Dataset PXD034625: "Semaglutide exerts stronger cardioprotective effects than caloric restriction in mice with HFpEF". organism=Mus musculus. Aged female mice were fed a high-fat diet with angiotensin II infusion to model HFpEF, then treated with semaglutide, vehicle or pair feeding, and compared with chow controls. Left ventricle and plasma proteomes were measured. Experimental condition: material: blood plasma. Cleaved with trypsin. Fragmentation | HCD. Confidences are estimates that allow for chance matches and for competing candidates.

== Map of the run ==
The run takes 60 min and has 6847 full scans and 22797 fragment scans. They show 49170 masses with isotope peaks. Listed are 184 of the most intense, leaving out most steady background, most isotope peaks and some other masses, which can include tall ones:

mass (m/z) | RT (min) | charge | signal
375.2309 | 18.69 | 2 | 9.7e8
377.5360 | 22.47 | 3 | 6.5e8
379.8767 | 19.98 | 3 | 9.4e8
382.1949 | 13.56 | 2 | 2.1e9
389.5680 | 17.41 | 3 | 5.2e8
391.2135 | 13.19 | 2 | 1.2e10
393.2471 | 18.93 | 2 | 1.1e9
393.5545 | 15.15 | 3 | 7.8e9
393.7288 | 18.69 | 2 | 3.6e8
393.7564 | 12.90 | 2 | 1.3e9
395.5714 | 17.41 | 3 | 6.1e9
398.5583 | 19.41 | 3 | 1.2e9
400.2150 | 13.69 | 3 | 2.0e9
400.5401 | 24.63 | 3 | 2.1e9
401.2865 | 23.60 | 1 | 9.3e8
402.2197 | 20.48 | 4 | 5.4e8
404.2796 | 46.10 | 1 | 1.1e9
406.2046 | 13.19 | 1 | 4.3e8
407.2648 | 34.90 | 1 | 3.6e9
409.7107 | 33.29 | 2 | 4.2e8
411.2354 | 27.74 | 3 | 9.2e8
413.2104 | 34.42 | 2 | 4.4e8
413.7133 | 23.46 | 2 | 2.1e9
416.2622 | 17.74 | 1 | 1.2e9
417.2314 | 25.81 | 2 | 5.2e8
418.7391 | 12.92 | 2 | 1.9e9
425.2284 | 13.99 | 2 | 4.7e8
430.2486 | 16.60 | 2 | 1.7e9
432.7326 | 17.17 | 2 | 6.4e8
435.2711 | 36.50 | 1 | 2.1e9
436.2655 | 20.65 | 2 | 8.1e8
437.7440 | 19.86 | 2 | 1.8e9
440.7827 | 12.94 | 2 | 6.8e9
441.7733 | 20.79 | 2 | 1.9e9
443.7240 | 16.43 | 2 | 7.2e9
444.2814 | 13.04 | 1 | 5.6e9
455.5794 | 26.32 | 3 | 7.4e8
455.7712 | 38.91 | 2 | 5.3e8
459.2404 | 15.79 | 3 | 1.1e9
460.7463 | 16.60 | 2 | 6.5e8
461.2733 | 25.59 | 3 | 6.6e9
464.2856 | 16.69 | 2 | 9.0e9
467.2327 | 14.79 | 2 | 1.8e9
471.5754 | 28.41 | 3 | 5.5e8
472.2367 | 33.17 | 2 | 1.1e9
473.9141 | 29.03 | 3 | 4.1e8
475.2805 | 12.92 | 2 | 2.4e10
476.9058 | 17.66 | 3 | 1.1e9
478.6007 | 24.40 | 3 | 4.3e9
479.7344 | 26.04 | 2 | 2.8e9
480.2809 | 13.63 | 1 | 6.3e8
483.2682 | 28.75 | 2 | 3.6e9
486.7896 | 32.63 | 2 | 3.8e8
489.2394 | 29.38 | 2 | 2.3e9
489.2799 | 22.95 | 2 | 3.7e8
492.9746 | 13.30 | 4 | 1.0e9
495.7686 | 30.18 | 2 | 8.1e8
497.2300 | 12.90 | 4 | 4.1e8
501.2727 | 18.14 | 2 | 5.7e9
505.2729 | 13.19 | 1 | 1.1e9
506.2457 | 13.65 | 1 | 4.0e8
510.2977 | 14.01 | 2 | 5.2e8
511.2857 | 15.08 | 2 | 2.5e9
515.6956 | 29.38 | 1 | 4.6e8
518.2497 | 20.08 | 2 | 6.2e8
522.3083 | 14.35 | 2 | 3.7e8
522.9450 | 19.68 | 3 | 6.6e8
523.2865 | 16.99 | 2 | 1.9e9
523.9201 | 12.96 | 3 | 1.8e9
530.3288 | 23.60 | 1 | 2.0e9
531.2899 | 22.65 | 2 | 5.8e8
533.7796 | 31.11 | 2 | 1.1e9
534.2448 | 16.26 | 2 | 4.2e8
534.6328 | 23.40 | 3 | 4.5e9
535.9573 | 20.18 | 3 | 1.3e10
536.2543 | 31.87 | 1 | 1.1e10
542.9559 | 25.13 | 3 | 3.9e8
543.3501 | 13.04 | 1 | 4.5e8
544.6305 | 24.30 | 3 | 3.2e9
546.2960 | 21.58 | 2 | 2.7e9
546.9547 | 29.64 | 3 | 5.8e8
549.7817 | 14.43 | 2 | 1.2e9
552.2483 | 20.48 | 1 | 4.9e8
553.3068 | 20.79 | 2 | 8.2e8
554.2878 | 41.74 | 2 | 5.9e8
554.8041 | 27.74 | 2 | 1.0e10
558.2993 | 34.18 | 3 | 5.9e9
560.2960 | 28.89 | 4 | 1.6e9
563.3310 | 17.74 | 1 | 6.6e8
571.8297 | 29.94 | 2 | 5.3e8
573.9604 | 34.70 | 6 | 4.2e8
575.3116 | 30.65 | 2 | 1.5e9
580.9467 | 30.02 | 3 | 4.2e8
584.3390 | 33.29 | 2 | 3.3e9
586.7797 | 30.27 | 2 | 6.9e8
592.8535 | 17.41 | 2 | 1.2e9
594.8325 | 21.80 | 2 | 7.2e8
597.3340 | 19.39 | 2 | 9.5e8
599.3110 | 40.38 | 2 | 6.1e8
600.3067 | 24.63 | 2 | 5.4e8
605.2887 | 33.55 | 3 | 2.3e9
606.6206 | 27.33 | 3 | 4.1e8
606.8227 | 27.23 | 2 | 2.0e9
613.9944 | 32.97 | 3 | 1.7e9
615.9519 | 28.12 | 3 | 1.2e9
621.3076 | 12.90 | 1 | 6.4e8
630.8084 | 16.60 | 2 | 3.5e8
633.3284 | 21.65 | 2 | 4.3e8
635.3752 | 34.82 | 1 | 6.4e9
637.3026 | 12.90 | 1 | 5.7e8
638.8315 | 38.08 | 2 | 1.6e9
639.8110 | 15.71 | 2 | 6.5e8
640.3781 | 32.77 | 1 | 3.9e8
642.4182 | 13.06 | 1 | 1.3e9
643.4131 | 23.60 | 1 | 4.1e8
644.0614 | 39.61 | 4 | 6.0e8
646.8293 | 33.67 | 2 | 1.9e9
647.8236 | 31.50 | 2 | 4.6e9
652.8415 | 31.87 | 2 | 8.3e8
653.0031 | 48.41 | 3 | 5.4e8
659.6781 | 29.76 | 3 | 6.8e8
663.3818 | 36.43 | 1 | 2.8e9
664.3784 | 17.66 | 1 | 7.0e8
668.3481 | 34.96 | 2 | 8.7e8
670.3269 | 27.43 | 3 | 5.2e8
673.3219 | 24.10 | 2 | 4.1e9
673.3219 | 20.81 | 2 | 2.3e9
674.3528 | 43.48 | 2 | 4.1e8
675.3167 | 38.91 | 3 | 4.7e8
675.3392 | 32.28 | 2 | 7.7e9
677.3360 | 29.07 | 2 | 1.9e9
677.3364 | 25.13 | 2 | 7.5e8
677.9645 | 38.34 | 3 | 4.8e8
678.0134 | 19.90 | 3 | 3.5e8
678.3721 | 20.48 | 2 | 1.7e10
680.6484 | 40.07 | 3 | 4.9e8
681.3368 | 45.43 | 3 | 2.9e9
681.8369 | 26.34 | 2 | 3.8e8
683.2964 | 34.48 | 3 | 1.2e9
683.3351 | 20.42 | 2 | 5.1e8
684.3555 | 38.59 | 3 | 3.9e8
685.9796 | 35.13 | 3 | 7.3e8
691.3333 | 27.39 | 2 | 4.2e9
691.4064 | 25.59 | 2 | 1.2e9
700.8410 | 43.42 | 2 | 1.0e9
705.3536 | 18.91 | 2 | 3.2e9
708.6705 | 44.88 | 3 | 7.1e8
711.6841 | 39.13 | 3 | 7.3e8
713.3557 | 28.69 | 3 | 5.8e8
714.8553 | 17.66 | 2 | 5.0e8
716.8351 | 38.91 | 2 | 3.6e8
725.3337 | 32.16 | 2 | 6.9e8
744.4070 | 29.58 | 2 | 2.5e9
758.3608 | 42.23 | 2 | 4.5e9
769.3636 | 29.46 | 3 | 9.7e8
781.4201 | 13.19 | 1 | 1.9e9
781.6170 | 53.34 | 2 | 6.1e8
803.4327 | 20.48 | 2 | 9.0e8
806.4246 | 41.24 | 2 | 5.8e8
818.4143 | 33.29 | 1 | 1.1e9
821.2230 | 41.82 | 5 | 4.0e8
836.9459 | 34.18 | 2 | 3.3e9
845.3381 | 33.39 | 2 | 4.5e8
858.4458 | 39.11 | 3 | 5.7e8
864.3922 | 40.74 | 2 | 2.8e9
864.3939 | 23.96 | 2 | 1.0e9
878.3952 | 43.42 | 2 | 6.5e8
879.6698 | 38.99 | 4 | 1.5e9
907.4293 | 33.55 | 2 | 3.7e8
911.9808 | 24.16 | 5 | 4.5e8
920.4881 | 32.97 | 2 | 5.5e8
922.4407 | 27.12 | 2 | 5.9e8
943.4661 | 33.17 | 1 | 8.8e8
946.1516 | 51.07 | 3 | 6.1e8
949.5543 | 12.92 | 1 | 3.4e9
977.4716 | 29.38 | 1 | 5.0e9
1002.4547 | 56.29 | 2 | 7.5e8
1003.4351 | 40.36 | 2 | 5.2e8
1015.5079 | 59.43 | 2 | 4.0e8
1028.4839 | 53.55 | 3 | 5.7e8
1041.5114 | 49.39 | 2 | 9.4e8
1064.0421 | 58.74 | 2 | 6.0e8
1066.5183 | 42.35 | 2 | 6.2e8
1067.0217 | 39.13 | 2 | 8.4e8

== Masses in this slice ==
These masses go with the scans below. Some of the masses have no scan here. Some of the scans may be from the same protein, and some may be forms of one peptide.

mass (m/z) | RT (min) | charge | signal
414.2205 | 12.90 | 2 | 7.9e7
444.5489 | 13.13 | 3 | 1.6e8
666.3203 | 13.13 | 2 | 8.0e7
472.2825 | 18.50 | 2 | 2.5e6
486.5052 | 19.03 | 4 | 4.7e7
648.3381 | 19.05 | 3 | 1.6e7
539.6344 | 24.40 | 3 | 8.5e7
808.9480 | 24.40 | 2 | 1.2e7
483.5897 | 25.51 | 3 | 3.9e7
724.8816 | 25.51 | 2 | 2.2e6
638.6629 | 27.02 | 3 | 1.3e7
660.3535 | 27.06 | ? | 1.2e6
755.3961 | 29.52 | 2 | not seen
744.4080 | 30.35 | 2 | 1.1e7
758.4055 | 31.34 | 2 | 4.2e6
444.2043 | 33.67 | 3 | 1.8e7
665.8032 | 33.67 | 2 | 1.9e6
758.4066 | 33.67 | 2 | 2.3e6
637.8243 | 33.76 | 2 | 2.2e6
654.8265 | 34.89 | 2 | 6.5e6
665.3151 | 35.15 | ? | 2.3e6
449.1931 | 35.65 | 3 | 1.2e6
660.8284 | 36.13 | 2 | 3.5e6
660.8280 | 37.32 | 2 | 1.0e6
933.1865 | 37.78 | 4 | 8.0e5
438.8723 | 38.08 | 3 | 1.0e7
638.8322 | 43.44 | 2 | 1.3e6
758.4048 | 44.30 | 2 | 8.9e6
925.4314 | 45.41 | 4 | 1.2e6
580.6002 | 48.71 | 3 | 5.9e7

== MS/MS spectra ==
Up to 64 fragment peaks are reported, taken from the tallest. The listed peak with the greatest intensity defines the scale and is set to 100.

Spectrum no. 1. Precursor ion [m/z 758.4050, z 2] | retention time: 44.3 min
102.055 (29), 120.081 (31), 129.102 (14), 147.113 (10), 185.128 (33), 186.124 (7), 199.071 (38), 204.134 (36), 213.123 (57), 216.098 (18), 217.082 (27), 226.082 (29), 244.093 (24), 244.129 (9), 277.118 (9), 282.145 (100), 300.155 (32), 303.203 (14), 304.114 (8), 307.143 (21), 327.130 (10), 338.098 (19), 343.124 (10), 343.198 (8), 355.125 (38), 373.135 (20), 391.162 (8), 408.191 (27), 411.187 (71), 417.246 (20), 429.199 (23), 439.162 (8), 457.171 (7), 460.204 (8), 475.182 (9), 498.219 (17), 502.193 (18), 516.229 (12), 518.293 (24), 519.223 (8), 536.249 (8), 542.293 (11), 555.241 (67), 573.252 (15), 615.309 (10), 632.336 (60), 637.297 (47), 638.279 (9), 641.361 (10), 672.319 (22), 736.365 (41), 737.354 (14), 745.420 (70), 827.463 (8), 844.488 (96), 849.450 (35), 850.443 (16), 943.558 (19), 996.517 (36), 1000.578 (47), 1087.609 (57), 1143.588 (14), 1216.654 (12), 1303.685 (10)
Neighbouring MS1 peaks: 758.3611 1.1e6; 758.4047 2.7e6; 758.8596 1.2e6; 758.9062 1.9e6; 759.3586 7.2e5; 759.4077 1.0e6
Candidates: {"[+27.9949]-AISESGVVINTNVGK": "90%"}
Identified fragments: immonium E 102.055, y1-H2O 129.102, y1 147.113, a2 185.128, y2-H2O 186.124, int(SE-H2O) 199.071, y2 204.134, b2 213.123, int(NT) 216.098, int(SE) 217.082, int(SGV) 244.129, b3-H2O 282.145, b3 300.155, y3 303.203, int(SES) 304.114, int(SGVV) 343.198, b4-H2O 411.187, y4 417.246, b4 429.199, b5-H2O 498.219, b5 516.229, y5 518.293, b6-H2O 555.241, b6 573.252, y6-NH3 615.309, y6 632.336, b7 672.319, y7 745.420, y8-NH3 827.463, y8 844.488, y9 943.558, y10 1000.578, y11 1087.609, y12 1216.654, y13 1303.685

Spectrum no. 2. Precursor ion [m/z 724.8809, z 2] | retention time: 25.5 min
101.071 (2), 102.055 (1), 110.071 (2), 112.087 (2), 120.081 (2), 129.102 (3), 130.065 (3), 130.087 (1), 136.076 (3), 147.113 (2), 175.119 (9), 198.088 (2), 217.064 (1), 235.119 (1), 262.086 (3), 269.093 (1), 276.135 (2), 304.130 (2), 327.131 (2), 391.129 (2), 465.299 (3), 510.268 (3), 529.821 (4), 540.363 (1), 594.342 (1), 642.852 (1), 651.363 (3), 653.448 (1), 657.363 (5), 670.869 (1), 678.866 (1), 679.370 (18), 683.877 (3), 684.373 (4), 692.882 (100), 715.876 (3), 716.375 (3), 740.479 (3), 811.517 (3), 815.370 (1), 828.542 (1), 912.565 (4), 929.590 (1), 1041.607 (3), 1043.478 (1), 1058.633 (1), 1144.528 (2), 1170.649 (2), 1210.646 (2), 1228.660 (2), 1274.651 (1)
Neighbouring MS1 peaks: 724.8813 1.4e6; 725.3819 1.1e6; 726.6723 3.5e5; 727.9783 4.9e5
Candidates: {"M[+15.9949]NEETASLLLRR": "99%"}
Identified fragments: immonium E 102.055, immonium R-NH3 112.087, y1 175.119, b2-CH4SO 198.088, b2 262.086, b3-CH4SO 327.131, b3 391.129, y8^2 465.299, y9^2 529.821, y4-NH3 540.363, y10^2 594.342, y11-NH3^2 642.852, y11^2 651.363, y5-NH3 653.448, p-CH4SO^2 692.882, p-H2O^2 715.876, p-NH3^2 716.375, y6-NH3 740.479, y7-NH3 811.517, y7 828.542, y8-NH3 912.565, y8 929.590, y9-NH3 1041.607, y9 1058.633, y10-NH3 1170.649, b11-CH4SO 1210.646, b11 1274.651

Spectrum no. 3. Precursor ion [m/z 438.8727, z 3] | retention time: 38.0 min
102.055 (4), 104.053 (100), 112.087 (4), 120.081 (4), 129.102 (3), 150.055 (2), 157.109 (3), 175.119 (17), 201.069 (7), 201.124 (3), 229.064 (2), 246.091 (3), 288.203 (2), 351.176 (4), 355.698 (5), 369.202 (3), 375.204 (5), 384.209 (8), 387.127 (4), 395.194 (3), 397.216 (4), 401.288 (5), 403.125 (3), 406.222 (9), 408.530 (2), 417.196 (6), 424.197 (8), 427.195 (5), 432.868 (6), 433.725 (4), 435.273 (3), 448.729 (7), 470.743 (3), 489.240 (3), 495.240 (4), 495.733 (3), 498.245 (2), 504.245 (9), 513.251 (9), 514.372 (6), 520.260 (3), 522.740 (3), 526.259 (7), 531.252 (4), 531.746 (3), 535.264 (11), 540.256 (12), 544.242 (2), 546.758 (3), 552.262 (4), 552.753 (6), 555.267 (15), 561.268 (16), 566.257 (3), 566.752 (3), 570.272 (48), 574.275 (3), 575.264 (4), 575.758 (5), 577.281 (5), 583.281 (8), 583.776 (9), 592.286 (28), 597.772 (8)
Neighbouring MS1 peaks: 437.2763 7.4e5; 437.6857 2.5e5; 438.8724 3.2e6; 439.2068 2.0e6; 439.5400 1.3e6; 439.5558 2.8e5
Candidates: no reliable match

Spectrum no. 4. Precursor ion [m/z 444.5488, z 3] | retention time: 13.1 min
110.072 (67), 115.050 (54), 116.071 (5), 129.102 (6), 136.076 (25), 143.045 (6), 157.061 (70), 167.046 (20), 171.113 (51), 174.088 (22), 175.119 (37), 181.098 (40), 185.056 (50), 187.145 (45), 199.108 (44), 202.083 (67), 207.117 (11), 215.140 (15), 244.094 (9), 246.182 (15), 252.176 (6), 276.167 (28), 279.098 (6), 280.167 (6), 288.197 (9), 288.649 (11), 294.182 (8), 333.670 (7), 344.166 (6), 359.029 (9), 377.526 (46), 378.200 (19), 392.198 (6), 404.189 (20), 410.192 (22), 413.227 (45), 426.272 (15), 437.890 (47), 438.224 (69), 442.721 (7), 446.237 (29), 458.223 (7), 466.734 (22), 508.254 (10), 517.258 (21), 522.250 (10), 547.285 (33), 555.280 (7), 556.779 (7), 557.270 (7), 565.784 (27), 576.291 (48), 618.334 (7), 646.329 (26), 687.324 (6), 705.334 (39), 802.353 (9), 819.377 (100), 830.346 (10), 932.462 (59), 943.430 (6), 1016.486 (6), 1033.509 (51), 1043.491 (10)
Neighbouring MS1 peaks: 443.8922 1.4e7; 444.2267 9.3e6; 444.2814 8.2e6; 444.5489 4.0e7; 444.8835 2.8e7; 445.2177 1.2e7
Candidates: {"SNPTLNEYHTR": "99%"}
Identified fragments: immonium H 110.072, immonium Y 136.076, int(PT-CO) 171.113, a2 174.088, y1 175.119, int(PT-H2O) 181.098, b2-NH3 185.056, int(TL-CO) 187.145, int(PT) 199.108, b2 202.083, y3^2 207.117, int(TL) 215.140, int(NE) 244.094, y2 276.167, y4^2 288.649, y5-H2O^2 344.166, y9^3 377.526, y6^2 410.192, y3 413.227, y7-NH3^2 458.223, y7^2 466.734, y8-H2O^2 508.254, y8^2 517.258, int(PTLNE) 555.280, y9-H2O^2 556.779, y9-NH3^2 557.270, y9^2 565.784, y4 576.291, y5-H2O 687.324, y5 705.334, y6-NH3 802.353, y6 819.377, y7 932.462, y8-NH3 1016.486, y8 1033.509

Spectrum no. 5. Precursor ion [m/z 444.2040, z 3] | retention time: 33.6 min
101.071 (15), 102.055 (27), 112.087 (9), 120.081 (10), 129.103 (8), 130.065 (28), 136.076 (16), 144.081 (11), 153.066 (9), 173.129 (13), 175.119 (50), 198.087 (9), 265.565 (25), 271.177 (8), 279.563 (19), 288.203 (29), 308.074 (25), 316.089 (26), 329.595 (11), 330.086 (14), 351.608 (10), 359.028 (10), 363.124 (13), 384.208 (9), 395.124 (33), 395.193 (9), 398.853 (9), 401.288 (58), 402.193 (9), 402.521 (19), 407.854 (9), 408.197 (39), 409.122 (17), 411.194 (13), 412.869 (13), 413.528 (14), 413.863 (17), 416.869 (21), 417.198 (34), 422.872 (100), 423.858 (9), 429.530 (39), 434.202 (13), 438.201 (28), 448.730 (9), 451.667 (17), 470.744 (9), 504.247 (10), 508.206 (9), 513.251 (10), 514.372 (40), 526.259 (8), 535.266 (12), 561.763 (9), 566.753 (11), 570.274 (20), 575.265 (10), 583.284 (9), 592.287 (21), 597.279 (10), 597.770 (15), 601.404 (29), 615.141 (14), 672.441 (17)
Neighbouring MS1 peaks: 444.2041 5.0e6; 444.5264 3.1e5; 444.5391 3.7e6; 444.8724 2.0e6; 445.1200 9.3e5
Relative to scan 2, the neutral mass is about 118.16 Da lighter. The peaks in common include that scan's y1. Moved by the same mass, divided by the ion's charge: scan 2's y9^2 to 470.744 (y8^2 here), y10^2 to 535.266 (y9^2 here), y11^2 to 592.287 (y10^2 here).
Candidates: {"M[+15.9949]NEETASLLLR + a calcium ion in place of two protons (+37.947 Da) (site open)": "90%"}
Identified fragments: immonium E 102.055, immonium R-NH3 112.087, y1 175.119, b2-CH4SO 198.087, y2-NH3 271.177, y2 288.203, y10^3 395.193, y3 401.288, p-CH4SO^3 422.872, p-H2O^3 438.201, y8^2 470.744, y4 514.372, y9-H2O^2 526.259, y9^2 535.266, y10-H2O^2 583.284, y10^2 592.287, y5 601.404, y6 672.441

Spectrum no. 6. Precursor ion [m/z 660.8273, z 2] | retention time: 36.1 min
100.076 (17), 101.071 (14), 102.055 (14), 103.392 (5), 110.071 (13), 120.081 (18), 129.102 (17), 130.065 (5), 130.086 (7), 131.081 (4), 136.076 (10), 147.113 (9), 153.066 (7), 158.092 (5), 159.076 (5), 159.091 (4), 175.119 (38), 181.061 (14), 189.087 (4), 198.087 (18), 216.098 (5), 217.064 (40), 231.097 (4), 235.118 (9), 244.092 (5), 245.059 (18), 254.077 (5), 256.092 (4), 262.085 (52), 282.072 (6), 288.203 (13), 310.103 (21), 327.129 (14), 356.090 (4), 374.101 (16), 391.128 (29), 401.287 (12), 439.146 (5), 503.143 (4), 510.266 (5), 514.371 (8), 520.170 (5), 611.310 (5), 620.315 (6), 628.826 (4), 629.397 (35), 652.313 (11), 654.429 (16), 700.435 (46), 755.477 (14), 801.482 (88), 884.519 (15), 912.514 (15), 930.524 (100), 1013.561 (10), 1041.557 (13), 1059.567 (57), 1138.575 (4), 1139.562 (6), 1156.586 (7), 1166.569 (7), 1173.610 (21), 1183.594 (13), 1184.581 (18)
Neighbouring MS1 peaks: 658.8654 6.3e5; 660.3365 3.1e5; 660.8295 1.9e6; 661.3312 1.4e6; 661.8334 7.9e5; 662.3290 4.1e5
Compared with scan 5, the neutral mass is about 9.95 Da lighter. Recurring here: that scan's y1, y2, y3 and y4.
Candidates: {"M[+15.9949]NEETAS[+27.9949]LLLR": "90%"}
Identified fragments: immonium E 102.055, y1-NH3 158.092, y1 175.119, b2-CH4SO 198.087, int(NE-CO) 216.098, int(ET) 231.097, int(NE) 244.092, b2-NH3 245.059, b2 262.085, y2 288.203, b3-CH4SO 327.129, b3-NH3 374.101, b3 391.128, y3 401.287, b4-NH3 503.143, y4 514.371, b4 520.170, p-CH4SO^2 628.826, y5 629.397, p-NH3^2 652.313, y6 700.435, y7 801.482, y8-H2O 912.514, y8 930.524, y9-H2O 1041.557, y9 1059.567, y10-NH3 1156.586, y10 1173.610

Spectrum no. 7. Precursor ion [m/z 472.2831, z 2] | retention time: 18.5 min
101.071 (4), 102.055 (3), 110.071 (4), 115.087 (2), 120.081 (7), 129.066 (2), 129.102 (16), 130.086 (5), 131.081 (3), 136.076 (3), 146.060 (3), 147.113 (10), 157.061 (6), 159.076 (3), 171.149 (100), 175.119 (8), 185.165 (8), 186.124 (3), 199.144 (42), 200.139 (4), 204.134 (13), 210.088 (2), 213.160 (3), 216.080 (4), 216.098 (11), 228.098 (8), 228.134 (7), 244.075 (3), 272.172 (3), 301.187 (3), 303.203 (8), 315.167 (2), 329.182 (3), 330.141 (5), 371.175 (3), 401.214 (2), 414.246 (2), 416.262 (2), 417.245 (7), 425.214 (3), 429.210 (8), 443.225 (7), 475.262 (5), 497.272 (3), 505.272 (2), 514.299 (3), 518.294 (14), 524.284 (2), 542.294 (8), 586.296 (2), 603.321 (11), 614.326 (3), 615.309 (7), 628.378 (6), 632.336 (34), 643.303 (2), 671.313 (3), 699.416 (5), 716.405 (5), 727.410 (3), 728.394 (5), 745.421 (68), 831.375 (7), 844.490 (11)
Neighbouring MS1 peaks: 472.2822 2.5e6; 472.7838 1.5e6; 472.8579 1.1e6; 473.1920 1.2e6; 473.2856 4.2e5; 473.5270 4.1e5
Compared with scan 1, this peptide measures about 572.24 Da lighter. Shared peaks include scan 1's y1, y2, y3, y4, y5, y6, y7 and y8.
Candidates: {"VVINTNVGK": "99%"}
Identified fragments: y1-H2O 129.102, y1-NH3 130.086, y1 147.113, a2 171.149, int(VI-CO) 185.165, y2-H2O 186.124, b2 199.144, int(IN-CO) 200.139, y2 204.134, int(VI) 213.160, int(NT) 216.098, int(IN) 228.134, y3 303.203, int(TNV) 315.167, int(INT) 329.182, int(NTN) 330.141, y4 417.245, int(NTNV) 429.210, int(INTN) 443.225, y5 518.294, y6-H2O 614.326, y6-NH3 615.309, y6 632.336, y7-H2O 727.410, y7-NH3 728.394, y7 745.421, y8 844.490

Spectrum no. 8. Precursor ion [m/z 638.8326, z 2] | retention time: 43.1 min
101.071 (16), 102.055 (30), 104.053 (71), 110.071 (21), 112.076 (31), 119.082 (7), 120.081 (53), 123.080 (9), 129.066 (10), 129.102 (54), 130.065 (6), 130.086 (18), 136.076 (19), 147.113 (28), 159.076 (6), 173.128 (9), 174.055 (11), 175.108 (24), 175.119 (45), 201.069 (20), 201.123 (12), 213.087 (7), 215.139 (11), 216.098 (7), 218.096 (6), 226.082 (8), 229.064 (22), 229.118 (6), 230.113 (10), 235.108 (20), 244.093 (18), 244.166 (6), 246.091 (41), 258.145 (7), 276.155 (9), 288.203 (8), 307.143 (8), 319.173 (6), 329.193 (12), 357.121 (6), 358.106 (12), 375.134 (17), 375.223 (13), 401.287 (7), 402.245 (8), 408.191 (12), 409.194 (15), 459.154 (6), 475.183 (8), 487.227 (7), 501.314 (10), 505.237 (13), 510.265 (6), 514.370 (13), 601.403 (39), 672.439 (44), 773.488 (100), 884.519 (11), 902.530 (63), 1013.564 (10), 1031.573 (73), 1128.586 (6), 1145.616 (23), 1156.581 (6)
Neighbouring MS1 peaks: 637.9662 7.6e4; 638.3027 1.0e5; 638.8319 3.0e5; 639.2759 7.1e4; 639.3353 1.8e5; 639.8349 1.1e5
Relative to scan 6, this peptide measures about 43.99 Da lighter. Recurring here: that scan's y1, y2, y3 and y4.
Candidates: {"MNEETASLLLR": "99%"}
Identified fragments: immonium E 102.055, immonium M 104.053, int(AS) 159.076, int(SL-CO) 173.128, y1 175.119, int(SL) 201.123, int(NE-CO) 216.098, a2 218.096, int(NE-H2O) 226.082, b2-NH3 229.064, int(NE) 244.093, b2 246.091, y2 288.203, b3-H2O 357.121, b3-NH3 358.106, b3 375.134, y3 401.287, y4 514.370, y5 601.403, y6 672.439, y7 773.488, y8-H2O 884.519, y8 902.530, y9-H2O 1013.564, y9 1031.573, y10-NH3 1128.586, y10 1145.616

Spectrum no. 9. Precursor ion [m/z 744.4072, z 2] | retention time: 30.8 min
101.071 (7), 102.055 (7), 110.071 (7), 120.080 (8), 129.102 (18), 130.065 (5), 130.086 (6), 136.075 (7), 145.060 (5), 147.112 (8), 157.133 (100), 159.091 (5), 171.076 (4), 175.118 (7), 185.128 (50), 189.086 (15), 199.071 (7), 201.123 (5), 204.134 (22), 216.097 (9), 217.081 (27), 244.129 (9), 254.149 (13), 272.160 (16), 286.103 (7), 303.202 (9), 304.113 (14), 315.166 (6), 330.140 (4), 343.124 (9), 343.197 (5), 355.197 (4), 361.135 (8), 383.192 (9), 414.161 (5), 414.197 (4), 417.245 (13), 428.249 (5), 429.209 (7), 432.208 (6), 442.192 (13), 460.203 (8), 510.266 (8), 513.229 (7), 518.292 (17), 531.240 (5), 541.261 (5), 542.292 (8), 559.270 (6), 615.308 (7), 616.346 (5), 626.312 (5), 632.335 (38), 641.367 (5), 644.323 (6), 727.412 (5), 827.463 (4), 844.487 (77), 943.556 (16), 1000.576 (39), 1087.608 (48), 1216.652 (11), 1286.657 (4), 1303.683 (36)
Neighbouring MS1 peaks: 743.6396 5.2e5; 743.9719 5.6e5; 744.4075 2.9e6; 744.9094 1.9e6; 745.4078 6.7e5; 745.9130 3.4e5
Compared with scan 1, this peptide measures about 28.00 Da lighter. Recurring here: scan 1's y5, y6, y8, y9, y10, y11, y12 and y13. Shifted by that mass: that scan's b2 to 185.128, b3 to 272.160, b7 to 644.323.
Candidates: {"AISESGVVINTNVGK": "99%"}
Identified fragments: immonium E 102.055, y1-H2O 129.102, y1-NH3 130.086, int(SG) 145.060, y1 147.112, a2 157.133, b2 185.128, int(SE-CO) 189.086, int(SE-H2O) 199.071, int(IS) 201.123, y2 204.134, int(NT) 216.097, int(SE) 217.081, int(SGV) 244.129, b3-H2O 254.149, b3 272.160, int(SES-H2O) 286.103, y3 303.202, int(SES) 304.113, int(TNV) 315.166, int(NTN) 330.140, int(SGVV) 343.197, int(SESG) 361.135, b4-H2O 383.192, y4 417.245, int(VINT) 428.249, int(NTNV) 429.209, y5 518.292, y6-NH3 615.308, b7-H2O 626.312, y6 632.335, b7 644.323, y7-H2O 727.412, y8-NH3 827.463, y8 844.487, y9 943.556, y10 1000.576, y11 1087.608, y12 1216.652, y13-NH3 1286.657, y13 1303.683

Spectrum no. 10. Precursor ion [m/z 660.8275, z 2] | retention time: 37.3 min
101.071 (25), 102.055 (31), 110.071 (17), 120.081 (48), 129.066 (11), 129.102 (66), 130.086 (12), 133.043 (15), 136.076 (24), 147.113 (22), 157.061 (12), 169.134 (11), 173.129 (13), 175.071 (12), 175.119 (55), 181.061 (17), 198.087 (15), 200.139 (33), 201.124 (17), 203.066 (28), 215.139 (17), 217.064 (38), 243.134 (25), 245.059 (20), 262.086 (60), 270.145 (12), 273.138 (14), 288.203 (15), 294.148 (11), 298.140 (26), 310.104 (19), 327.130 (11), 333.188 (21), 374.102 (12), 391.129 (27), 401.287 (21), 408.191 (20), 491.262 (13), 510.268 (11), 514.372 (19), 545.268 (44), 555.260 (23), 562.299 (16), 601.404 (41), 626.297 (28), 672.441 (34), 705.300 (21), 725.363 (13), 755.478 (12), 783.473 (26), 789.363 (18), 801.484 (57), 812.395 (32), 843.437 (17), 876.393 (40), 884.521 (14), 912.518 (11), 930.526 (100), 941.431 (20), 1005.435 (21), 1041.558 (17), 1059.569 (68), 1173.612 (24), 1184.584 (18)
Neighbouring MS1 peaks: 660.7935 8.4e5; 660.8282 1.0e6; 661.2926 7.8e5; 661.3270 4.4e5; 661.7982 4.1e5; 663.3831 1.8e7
Same precursor as scan 6. A modification may sit on another residue here, which would move the fragments between the two sites. Shared peaks include scan 6's y1, y2, y3, y4, y7, y8, y9 and y10.
Candidates: {"M[+15.9949]NEET[+27.9949]ASLLLR": "90%"}
Identified fragments: immonium E 102.055, y1 175.119, b2-CH4SO 198.087, b2-NH3 245.059, b2 262.086, y2 288.203, b3-CH4SO 327.130, b3-NH3 374.102, b3 391.129, y3 401.287, y4 514.372, y5 601.404, y6 672.441, y7-H2O 783.473, y7 801.484, y8-H2O 912.518, y8 930.526, y9-H2O 1041.558, y9 1059.569, y10 1173.612

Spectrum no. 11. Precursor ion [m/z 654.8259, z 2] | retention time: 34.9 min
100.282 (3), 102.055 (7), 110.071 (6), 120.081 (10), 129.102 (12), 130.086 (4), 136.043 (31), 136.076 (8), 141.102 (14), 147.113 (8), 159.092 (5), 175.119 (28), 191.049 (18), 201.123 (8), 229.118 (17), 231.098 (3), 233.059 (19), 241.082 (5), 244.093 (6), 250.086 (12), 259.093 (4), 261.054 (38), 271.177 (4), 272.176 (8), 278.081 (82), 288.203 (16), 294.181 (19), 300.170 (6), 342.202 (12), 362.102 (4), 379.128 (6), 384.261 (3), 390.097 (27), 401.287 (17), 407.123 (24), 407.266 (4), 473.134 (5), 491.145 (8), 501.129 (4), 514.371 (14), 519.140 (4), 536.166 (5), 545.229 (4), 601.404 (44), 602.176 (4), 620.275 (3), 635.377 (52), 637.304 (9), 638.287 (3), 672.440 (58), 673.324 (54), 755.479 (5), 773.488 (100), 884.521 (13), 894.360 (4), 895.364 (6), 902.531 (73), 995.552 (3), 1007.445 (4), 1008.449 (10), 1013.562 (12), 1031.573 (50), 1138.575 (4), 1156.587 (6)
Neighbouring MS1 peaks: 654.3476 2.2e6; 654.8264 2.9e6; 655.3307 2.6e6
Compared with scan 8, the neutral mass is about 31.99 Da heavier. Shared peaks include that scan's y2, y3, y4, y5, y6, y7, y8 and y9. Moved by the same mass: scan 8's b2 to 278.081, b3 to 407.123.
Candidates: {"M[+31.9898]NEETASLLLR": "85%"}
Identified fragments: immonium E 102.055, a1 136.043, y1 175.119, int(SL) 201.123, int(ET) 231.098, int(EE-H2O) 241.082, int(NE) 244.093, a2 250.086, int(EE) 259.093, b2-NH3 261.054, y2-NH3 271.177, b2 278.081, y2 288.203, a3 379.128, y3-NH3 384.261, b3-NH3 390.097, y3 401.287, b3 407.123, y4 514.371, b4-NH3 519.140, b4 536.166, y5 601.404, y6 672.440, y7-H2O 755.479, y7 773.488, y8-H2O 884.521, y8 902.531, y9-H2O 1013.562, y9 1031.573

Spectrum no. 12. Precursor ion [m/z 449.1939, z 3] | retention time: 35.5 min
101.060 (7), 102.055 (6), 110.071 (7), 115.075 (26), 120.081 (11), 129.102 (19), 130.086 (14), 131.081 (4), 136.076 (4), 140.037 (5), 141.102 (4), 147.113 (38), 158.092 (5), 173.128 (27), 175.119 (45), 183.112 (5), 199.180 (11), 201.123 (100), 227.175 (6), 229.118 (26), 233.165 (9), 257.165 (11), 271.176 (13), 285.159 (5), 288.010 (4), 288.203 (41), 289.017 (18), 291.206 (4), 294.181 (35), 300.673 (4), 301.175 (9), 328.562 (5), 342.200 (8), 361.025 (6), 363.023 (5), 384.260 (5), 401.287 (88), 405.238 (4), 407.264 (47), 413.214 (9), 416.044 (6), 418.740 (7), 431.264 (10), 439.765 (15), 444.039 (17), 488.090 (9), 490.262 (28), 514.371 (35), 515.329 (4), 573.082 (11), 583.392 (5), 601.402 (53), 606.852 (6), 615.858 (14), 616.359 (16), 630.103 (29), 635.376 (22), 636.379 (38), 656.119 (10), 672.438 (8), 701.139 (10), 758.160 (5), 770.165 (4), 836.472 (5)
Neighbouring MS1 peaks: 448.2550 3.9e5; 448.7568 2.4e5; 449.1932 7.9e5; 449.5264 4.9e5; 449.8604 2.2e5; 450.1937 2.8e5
Against scan 5, this peptide measures about 14.97 Da heavier. The peaks in common include that scan's y1, y2, y3, y4, y5 and y6.
Candidates: {"M[+15.9949]NEETASLLLR with an iron(III) ion in place of three protons (+52.911 Da); the site is not settled": "90%"}
Identified fragments: immonium E 102.055, y1-NH3 158.092, y1 175.119, y2-NH3 271.176, y2 288.203, y3-NH3 384.260, y3 401.287, a3 416.044, b3 444.039, y4 514.371, b4 573.082, y5-H2O 583.392, y5 601.402, b5-H2O 656.119, y6 672.438

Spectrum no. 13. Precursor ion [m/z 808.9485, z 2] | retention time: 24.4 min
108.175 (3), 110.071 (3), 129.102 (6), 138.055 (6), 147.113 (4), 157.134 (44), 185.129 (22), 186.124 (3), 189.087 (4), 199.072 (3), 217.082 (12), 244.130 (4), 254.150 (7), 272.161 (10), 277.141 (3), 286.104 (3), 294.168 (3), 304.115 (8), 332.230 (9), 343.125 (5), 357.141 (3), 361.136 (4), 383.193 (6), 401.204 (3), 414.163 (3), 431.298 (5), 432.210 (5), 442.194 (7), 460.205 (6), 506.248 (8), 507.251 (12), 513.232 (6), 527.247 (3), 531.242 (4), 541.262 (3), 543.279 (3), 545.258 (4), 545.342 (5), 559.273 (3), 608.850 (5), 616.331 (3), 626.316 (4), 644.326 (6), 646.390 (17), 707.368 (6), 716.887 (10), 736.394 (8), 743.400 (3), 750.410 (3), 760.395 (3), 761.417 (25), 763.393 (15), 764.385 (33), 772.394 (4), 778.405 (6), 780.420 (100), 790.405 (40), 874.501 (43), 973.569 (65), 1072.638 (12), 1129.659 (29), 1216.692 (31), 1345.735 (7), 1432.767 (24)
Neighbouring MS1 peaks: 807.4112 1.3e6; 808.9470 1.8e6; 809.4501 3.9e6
Compared with scan 9, this peptide measures about 129.08 Da heavier. Shared peaks include that scan's b2, b3, b7 and y1. Shifted by that mass: scan 9's y6 to 761.417 (y7 here), y8 to 973.569 (y9 here), y9 to 1072.638 (y10 here), y10 to 1129.659 (y11 here), y11 to 1216.692 (y12 here).
Candidates: {"AISESGVVIN[+0.9840]TNVGKK": "99%"}
Identified fragments: y1-H2O 129.102, y1 147.113, a2 157.134, b2 185.129, int(GK) 186.124, int(SE-CO) 189.087, int(SE-H2O) 199.072, int(SE) 217.082, int(SGV) 244.130, b3-H2O 254.150, b3 272.161, int(SES-H2O) 286.104, int(SES) 304.115, y3 332.230, int(SESG) 361.136, b4-H2O 383.193, b4 401.204, y4 431.298, b6-H2O 527.247, b6 545.258, y5 545.342, y12^2 608.850, a7 616.331, b7-H2O 626.316, b7 644.326, y6 646.390, y14^2 716.887, b8 743.400, y7 761.417, y8 874.501, y9 973.569, y10 1072.638, y11 1129.659, y12 1216.692, y13 1345.735, y14 1432.767

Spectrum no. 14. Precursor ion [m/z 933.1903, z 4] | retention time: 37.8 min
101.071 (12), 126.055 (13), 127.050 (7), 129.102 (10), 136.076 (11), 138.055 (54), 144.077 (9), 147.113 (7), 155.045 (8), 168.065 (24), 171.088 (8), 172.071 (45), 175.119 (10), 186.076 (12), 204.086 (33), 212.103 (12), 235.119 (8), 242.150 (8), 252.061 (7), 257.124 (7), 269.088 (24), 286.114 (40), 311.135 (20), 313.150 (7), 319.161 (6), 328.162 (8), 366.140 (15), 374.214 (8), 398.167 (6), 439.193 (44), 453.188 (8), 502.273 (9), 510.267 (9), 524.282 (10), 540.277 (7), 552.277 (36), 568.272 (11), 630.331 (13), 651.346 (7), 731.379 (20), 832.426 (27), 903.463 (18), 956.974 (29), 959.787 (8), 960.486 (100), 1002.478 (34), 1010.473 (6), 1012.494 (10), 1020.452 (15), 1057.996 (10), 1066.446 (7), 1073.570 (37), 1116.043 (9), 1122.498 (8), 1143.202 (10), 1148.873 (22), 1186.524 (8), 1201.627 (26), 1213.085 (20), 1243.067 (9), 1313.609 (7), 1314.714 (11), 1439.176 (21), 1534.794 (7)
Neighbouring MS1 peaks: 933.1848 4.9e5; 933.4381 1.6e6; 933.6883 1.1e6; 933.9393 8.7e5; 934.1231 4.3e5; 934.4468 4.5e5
Candidates: {"NGNPNGEGLPHW[+31.9898]PEYDEKEGYLQIGATTQQAQR": "85%"}
Identified fragments: immonium Q 101.071, immonium Y 136.076, a2 144.077, b2-NH3 155.045, b2 172.071, y1 175.119, int(NP) 212.103, int(PH) 235.119, int(LQ) 242.150, int(QQ) 257.124, b3-NH3 269.088, b3 286.114, int(QQA) 328.162, b4-NH3 366.140, y3 374.214, int(PNGE) 398.167, int(PHW[+31.9898]) 453.188, y4 502.273, int(PNGEGL) 568.272, y5 630.331, y6 731.379, y7 832.426, y8 903.463, y24^3 959.787, y9 960.486, y10 1073.570, y30^3 1148.873, y11 1201.627, y21^2 1213.085, y22-NH3^2 1313.609, y12 1314.714, y24^2 1439.176, y14 1534.794

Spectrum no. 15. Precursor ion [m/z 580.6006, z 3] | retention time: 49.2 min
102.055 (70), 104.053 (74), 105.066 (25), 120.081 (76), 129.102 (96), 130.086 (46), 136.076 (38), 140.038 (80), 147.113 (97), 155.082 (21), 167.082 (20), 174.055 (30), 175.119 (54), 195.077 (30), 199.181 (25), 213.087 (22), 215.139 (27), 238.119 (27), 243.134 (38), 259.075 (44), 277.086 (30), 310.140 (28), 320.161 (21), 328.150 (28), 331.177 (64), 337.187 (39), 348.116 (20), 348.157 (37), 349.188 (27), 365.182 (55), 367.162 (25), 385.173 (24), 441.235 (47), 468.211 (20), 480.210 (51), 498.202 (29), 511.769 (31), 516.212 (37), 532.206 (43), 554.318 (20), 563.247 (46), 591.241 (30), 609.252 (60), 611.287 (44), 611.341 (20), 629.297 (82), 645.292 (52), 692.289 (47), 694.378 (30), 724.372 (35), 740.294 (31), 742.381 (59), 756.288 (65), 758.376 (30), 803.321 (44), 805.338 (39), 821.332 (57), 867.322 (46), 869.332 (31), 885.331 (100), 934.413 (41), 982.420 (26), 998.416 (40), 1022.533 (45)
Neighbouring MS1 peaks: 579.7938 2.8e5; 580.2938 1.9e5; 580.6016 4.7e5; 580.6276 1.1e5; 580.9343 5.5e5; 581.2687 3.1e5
Candidates: unassigned

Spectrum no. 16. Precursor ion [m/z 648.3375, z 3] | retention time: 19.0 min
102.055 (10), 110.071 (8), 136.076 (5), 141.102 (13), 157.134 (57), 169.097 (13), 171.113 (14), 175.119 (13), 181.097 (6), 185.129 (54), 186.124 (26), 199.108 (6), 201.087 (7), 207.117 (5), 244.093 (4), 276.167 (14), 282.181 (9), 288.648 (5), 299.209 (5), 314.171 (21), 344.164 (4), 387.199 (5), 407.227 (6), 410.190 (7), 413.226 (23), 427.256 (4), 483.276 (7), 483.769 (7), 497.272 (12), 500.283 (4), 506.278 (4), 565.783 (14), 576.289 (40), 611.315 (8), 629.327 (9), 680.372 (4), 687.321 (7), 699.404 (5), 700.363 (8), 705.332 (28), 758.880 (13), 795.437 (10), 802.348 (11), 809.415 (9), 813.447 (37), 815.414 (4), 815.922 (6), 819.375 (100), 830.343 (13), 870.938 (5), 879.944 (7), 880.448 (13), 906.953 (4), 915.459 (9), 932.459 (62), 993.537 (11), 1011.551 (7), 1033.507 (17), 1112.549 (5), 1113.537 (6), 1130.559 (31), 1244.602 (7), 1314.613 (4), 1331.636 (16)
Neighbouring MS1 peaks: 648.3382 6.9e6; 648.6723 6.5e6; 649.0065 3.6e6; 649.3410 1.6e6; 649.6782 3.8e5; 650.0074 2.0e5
Against scan 4, the neutral mass is about 611.37 Da heavier. Recurring here: that scan's y4, y4^2, y5, y6, y6^2, y7, y8 and y9^2. Shifted by that mass: scan 4's b2 to 813.447 (b7 here).
Candidates: {"LAELK[+57.0215]SNPTLNEYHTR": "90%"}
Identified fragments: immonium E 102.055, immonium H 110.071, immonium Y 136.076, a2 157.134, int(PT-CO) 171.113, y1 175.119, int(PT-H2O) 181.097, b2 185.129, int(PT) 199.108, int(AE) 201.087, y3^2 207.117, int(NE) 244.093, y2 276.167, y4^2 288.648, int(LK[+57.0215]) 299.209, b3 314.171, y5-H2O^2 344.164, int(K[+57.0215]SN) 387.199, b7^2 407.227, y6^2 410.190, y3 413.226, b4 427.256, b9-H2O^2 497.272, int(LK[+57.0215]SN) 500.283, b9^2 506.278, y9^2 565.783, y4 576.289, y5-H2O 687.321, b6 699.404, y5 705.332, y12^2 758.880, b7-H2O 795.437, y6-NH3 802.348, b7 813.447, y13^2 815.414, y13^2 13C 815.922, y6 819.375, y14-H2O^2 870.938, y14^2 879.944, y14^2 13C 880.448, y15-NH3^2 906.953, y15^2 915.459, y7 932.459, b9-H2O 993.537, b9 1011.551, y8 1033.507, y9-H2O 1112.549, y9-NH3 1113.537, y9 1130.559, y10 1244.602, y11-NH3 1314.613, y11 1331.636

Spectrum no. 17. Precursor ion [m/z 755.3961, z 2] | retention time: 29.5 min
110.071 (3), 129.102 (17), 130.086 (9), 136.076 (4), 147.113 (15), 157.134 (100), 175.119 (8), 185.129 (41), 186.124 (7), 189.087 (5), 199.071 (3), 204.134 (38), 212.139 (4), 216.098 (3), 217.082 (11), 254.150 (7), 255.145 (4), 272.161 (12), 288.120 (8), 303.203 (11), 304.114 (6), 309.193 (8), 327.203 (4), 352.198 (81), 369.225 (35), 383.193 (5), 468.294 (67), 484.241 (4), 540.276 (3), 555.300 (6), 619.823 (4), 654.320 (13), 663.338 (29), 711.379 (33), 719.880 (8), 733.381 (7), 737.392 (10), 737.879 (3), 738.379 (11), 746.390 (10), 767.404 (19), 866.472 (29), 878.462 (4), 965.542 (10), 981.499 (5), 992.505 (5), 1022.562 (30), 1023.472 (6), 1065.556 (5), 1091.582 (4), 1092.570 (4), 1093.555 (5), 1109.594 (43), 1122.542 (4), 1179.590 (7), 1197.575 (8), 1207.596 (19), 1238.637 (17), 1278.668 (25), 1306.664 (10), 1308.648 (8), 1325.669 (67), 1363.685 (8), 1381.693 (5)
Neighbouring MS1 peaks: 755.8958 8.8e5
Candidates: none found

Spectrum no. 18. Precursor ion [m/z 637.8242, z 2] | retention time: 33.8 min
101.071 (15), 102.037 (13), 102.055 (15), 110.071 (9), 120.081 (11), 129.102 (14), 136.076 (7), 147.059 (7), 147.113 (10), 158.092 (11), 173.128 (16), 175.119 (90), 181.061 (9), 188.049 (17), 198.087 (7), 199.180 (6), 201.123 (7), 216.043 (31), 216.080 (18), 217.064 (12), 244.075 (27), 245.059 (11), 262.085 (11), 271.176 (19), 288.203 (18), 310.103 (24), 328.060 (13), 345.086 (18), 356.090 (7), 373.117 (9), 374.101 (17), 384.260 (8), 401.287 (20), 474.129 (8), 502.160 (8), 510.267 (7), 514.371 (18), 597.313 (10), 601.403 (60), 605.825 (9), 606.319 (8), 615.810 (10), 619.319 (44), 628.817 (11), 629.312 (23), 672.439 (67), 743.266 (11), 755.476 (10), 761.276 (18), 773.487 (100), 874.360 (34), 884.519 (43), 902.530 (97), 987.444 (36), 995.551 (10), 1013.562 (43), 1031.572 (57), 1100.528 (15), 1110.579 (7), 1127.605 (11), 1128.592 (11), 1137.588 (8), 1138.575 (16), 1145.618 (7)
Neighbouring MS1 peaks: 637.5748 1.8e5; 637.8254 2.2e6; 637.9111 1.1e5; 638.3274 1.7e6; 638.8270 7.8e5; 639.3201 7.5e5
Relative to scan 8, the neutral mass is about 2.02 Da lighter. Recurring here: that scan's y1, y2, y3, y4, y5, y6, y7 and y8. Shifted by that mass: that scan's b3 to 373.117.
Candidates: {"M[+15.9949]NE[-18.0106]ETASLLLR": "85%"}
Identified fragments: immonium E 102.055, y1-NH3 158.092, int(SL-CO) 173.128, y1 175.119, b2-CH4SO 198.087, int(SL) 201.123, b2-H2O 244.075, b2-NH3 245.059, b2 262.085, y2-NH3 271.176, y2 288.203, b3-NH3 356.090, b3 373.117, y3-NH3 384.260, y3 401.287, b4 502.160, y4 514.371, y5 601.403, p-CH4SO^2 605.825, p-H2O^2 628.817, p-NH3^2 629.312, y6 672.439, b7-H2O 743.266, y7-H2O 755.476, b7 761.276, y7 773.487, b8 874.360, y8-H2O 884.519, y8 902.530, b9 987.444, y9-H2O 995.551, y9 1013.562, b10 1100.528, y10-NH3 1110.579, y10 1127.605

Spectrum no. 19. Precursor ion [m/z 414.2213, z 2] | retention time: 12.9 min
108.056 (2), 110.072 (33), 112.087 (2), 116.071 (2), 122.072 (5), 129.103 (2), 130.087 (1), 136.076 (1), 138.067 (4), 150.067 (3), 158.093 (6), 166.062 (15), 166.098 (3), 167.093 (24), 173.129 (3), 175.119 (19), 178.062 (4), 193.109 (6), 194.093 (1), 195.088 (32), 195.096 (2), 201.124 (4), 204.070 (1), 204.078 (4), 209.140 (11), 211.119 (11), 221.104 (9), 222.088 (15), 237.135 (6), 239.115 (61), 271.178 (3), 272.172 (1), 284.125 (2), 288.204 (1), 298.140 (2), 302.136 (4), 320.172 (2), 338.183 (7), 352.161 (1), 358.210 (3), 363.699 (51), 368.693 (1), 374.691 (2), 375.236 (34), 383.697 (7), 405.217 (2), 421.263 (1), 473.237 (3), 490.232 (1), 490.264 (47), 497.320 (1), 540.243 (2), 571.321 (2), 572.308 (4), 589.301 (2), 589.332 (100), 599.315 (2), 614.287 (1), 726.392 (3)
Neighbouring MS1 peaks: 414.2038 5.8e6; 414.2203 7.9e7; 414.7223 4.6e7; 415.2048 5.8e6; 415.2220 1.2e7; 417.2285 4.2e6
Candidates: {"THVDSLR": "99%"}
Identified fragments: immonium H 110.072, immonium R-NH3 112.087, y1-NH3 158.093, int(SL-CO) 173.129, y1 175.119, int(SL) 201.124, int(HV-CO) 209.140, a2 211.119, b2-H2O 221.104, int(HV) 237.135, b2 239.115, y2-NH3 271.178, int(VDS-H2O) 284.125, y2 288.204, int(VDS) 302.136, b3-H2O 320.172, b3 338.183, int(HVD) 352.161, y3-NH3 358.210, y6^2 363.699, y3 375.236, p-H2O^2 405.217, y4-NH3 473.237, y4 490.264, b5 540.243, y5-H2O 571.321, y5-NH3 572.308, y5 589.332, y6 726.392

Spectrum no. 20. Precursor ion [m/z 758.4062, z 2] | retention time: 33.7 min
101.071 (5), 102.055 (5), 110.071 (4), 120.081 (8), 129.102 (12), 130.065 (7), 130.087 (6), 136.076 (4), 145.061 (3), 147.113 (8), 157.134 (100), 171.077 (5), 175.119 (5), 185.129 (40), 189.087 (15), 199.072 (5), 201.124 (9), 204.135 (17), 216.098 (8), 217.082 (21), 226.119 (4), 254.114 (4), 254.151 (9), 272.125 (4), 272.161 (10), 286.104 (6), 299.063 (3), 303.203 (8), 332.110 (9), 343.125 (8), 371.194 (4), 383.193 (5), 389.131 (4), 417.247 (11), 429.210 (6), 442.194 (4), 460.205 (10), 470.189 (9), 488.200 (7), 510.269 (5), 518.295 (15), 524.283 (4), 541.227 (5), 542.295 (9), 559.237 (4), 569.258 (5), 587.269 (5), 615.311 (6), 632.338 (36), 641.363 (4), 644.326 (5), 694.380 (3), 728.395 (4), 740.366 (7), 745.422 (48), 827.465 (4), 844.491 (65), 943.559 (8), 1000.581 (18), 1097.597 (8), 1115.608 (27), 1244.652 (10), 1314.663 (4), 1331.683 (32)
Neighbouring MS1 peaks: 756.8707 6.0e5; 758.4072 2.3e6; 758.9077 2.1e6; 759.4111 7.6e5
Same precursor as scan 1, but 11 min earlier. A modification may sit on another residue here, which would move the fragments between the two sites. The peaks in common include scan 1's y3, y4, y5, y6, y7, y8, y9 and y10.
Candidates: {"AISES[+27.9949]GVVINTNVGK": "90%"}
Identified fragments: immonium E 102.055, y1-H2O 129.102, y1-NH3 130.087, y1 147.113, a2 157.134, b2 185.129, int(SE-CO) 189.087, int(SE-H2O) 199.072, int(IS) 201.124, y2 204.135, int(NT) 216.098, int(SE) 217.082, int(S[+27.9949]GV-H2O) 254.114, b3-H2O 254.151, int(S[+27.9949]GV) 272.125, b3 272.161, y3 303.203, int(SES[+27.9949]) 332.110, int(S[+27.9949]GVV) 371.194, b4-H2O 383.193, int(SES[+27.9949]G) 389.131, y4 417.247, int(NTNV) 429.210, y5 518.295, y6-NH3 615.311, y6 632.338, y7-NH3 728.395, y7 745.422, y8-NH3 827.465, y8 844.491, y9 943.559, y10 1000.581, y11-H2O 1097.597, y11 1115.608, y12 1244.652, y13-NH3 1314.663, y13 1331.683

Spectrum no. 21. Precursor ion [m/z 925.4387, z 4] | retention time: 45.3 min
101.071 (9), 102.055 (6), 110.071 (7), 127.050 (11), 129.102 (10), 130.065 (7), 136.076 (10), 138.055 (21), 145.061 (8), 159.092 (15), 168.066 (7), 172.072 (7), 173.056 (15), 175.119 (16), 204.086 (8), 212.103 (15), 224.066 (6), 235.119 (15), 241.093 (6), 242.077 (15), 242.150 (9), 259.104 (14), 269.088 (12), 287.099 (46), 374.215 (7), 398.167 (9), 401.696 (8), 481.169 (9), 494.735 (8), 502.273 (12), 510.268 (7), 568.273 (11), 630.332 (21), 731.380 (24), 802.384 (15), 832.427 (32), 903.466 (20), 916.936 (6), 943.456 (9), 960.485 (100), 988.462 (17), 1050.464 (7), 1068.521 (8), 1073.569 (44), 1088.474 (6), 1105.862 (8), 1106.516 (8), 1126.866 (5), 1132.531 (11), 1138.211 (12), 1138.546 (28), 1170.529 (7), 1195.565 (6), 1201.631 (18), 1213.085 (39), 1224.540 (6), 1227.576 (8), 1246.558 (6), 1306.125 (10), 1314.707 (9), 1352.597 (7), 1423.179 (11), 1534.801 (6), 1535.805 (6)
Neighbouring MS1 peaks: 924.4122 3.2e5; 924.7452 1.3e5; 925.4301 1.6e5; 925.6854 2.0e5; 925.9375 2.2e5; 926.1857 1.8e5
Candidates: {"N[+0.9840]GNPNGEGLPHWPEYDEKEGYLQIGATTQQAQR": "45%", "NGN[+0.9840]PNGEGLPHWPEYDEKEGYLQIGATTQQAQR": "20%", "NGNPN[+0.9840]GEGLPHWPEYDEKEGYLQIGATTQQAQR": "10%", "NGNPNGEGLPHWPEYDEKEGYLQIGATTQQAQR selected as M+1": "10%"}
Identified fragments under the best match: immonium Q 101.071, immonium E 102.055, immonium H 110.071, immonium Y 136.076, a2 145.061, immonium W 159.092, int(GN) 172.072, b2 173.056, y1 175.119, int(NP) 212.103, int(PH) 235.119, int(LQ) 242.150, a3 259.104, b3-H2O 269.088, b3 287.099, y3 374.215, int(PNGE) 398.167, b5-NH3 481.169, y4 502.273, int(PNGEGL) 568.273, y5 630.332, y6 731.380, y7 832.427, y8 903.466, y9-NH3 943.456, y9 960.485, y10 1073.569, b11 1088.474, y29^3 1105.862, y30^3 1138.211, y30^3 13C 1138.546, y11 1201.631, y21^2 1213.085, y22^2 1306.125, y12 1314.707, y24^2 1423.179, y14 1534.801, y14 13C 1535.805

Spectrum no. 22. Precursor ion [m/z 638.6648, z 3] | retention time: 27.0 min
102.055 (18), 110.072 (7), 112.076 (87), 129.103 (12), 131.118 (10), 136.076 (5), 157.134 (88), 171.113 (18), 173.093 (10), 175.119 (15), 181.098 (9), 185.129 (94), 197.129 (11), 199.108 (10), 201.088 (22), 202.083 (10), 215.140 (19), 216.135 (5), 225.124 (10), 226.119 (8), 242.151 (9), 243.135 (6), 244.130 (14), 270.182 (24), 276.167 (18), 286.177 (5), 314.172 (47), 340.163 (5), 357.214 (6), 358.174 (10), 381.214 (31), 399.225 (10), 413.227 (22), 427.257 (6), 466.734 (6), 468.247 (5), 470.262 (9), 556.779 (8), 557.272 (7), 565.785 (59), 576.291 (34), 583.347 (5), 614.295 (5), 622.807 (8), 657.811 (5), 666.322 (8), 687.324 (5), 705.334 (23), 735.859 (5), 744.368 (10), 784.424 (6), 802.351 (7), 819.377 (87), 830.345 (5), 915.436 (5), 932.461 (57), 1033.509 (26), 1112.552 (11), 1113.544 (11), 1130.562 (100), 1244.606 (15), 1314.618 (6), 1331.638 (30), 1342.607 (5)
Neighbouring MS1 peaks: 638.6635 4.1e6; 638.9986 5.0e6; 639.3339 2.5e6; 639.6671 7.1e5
Relative to scan 16, the neutral mass is about 29.02 Da lighter. Shared peaks include that scan's y5, y6, y7, y8, y9, y9^2, y10 and y11. Shifted by that mass, divided by the ion's charge: that scan's b7 to 784.424, y12^2 to 744.368.
Candidates: {"LAELK[+27.9949]SNPTLNEYHTR": "90%"}
Identified fragments: immonium E 102.055, immonium H 110.072, immonium Y 136.076, a2 157.134, int(PT-CO) 171.113, int(AE-CO) 173.093, y1 175.119, int(PT-H2O) 181.098, b2 185.129, int(TL-H2O) 197.129, int(PT) 199.108, int(AE) 201.088, int(SN) 202.083, int(TL) 215.140, int(K[+27.9949]S-CO) 216.135, int(EL-H2O) 225.124, int(K[+27.9949]S-H2O) 226.119, int(EL) 243.135, int(K[+27.9949]S) 244.130, int(LK[+27.9949]) 270.182, y2 276.167, a3 286.177, b3 314.172, int(K[+27.9949]SN-H2O) 340.163, int(LK[+27.9949]S) 357.214, int(K[+27.9949]SN) 358.174, int(ELK[+27.9949]-H2O) 381.214, int(ELK[+27.9949]) 399.225, y3 413.227, b4 427.257, y7^2 466.734, int(AELK[+27.9949]) 470.262, y9-H2O^2 556.779, y9-NH3^2 557.272, y9^2 565.785, y4 576.291, b5 583.347, y10-NH3^2 614.295, y10^2 622.807, y11-NH3^2 657.811, y11^2 666.322, y5-H2O 687.324, y5 705.334, y12-NH3^2 735.859, y12^2 744.368, b7 784.424, y6-NH3 802.351, y6 819.377, y7-NH3 915.436, y7 932.461, y8 1033.509, y9-H2O 1112.552, y9-NH3 1113.544, y9 1130.562, y10 1244.606, y11-NH3 1314.618, y11 1331.638

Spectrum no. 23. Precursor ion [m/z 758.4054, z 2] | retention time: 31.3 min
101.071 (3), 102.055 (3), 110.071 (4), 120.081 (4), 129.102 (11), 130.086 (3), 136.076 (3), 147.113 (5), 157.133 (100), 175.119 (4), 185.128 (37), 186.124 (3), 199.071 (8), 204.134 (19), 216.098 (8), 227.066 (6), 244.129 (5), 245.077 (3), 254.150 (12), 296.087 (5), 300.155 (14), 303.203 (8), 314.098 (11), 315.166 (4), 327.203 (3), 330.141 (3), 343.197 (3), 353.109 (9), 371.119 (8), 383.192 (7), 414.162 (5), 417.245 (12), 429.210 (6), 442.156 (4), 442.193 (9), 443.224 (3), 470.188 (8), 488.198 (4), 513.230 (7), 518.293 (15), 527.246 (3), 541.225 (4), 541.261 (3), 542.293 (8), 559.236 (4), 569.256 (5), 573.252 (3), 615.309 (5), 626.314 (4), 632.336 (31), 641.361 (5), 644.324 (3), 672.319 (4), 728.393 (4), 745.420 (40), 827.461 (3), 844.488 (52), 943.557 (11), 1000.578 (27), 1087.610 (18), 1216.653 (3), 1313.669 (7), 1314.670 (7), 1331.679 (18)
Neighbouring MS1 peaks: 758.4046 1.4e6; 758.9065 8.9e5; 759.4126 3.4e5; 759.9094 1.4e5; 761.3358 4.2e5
The same precursor as scan 1, but 13 min earlier. A modification may sit on another residue here, which would move the fragments between the two sites. Recurring here: scan 1's y5, y6, y7, y8, y9, y10, y11 and y12.
Candidates: {"AIS[+27.9949]ESGVVINTNVGK": "90%"}
Identified fragments: immonium E 102.055, y1-H2O 129.102, y1-NH3 130.086, y1 147.113, a2 157.133, b2 185.128, y2-H2O 186.124, y2 204.134, int(NT) 216.098, int(S[+27.9949]E-H2O) 227.066, int(SGV) 244.129, int(S[+27.9949]E) 245.077, b3 300.155, y3 303.203, int(TNV) 315.166, int(VIN) 327.203, int(NTN) 330.141, int(SGVV) 343.197, y4 417.245, int(NTNV) 429.210, int(INTN) 443.224, y5 518.293, b6 573.252, y6-NH3 615.309, y6 632.336, a7 644.324, b7 672.319, y7-NH3 728.393, y7 745.420, y8-NH3 827.461, y8 844.488, y9 943.557, y10 1000.578, y11 1087.610, y12 1216.653, y13-H2O 1313.669, y13-H2O 13C 1314.670, y13 1331.679

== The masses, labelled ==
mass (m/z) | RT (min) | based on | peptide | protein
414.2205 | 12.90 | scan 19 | THVDSLR | Apoa1
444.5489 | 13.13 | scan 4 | SNPTLNEYHTR | Apoa1
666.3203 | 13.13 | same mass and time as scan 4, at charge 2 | SNPTLNEYHTR | Apoa1
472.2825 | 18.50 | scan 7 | VVINTNVGK | Ces1c
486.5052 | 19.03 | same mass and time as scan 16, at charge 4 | LAELK[+57.0215]SNPTLNEYHTR | Apoa1
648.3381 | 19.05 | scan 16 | LAELK[+57.0215]SNPTLNEYHTR | Apoa1
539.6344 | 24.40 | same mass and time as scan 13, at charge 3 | AISESGVVIN[+0.9840]TNVGKK | Ces1c
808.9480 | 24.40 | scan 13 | AISESGVVIN[+0.9840]TNVGKK | Ces1c
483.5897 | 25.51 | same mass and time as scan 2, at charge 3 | M[+15.9949]NEETASLLLRR | Ces1c
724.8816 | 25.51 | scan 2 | M[+15.9949]NEETASLLLRR | Ces1c
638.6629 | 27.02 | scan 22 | LAELK[+27.9949]SNPTLNEYHTR | Apoa1
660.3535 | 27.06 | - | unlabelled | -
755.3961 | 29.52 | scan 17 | unlabelled | -
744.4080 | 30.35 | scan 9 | AISESGVVINTNVGK | Ces1c
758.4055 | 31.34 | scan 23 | AIS[+27.9949]ESGVVINTNVGK | Ces1c
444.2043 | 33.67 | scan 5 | M[+15.9949]NEETASLLLR + a calcium ion in place of two protons (+37.947 Da) (site open) | Ces1c
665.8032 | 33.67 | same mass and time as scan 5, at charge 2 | M[+15.9949]NEETASLLLR + a calcium ion in place of two protons (+37.947 Da) (site open) | Ces1c
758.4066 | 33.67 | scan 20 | AISES[+27.9949]GVVINTNVGK | Ces1c
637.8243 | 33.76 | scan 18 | M[+15.9949]NE[-18.0106]ETASLLLR | Ces1c
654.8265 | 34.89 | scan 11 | M[+31.9898]NEETASLLLR | Ces1c
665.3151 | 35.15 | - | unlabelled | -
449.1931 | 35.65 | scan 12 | M[+15.9949]NEETASLLLR + an iron(III) ion in place of three protons (+52.911 Da) (site open) | Ces1c
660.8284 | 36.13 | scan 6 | M[+15.9949]NEETAS[+27.9949]LLLR | Ces1c
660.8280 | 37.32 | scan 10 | M[+15.9949]NEET[+27.9949]ASLLLR | Ces1c
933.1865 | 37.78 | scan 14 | NGNPNGEGLPHW[+31.9898]PEYDEKEGYLQIGATTQQAQR | a variant or close relative of Ces1c
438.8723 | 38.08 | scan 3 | unlabelled | -
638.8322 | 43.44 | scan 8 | MNEETASLLLR | Ces1c
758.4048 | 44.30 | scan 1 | [+27.9949]-AISESGVVINTNVGK | Ces1c
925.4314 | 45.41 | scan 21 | N[+0.9840]GNPNGEGLPHWPEYDEKEGYLQIGATTQQAQR (modification uncertain) | a variant or close relative of Ces1c
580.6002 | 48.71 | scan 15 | unlabelled | -

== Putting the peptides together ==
- Scans 1, 2, 5, 6, 7, 8, 9, 10, 11, 12, 13, 14, 18, 20, 21 and 23: 6 peptides of Carboxylesterase 1C (Ces1c, P23953) or of its close relatives.
- Scans 4, 16, 19 and 22: 3 peptides of Apolipoprotein A-I (Apoa1, Q00623). These scans cover residues 177-183 and 201-216 of its 264 residues.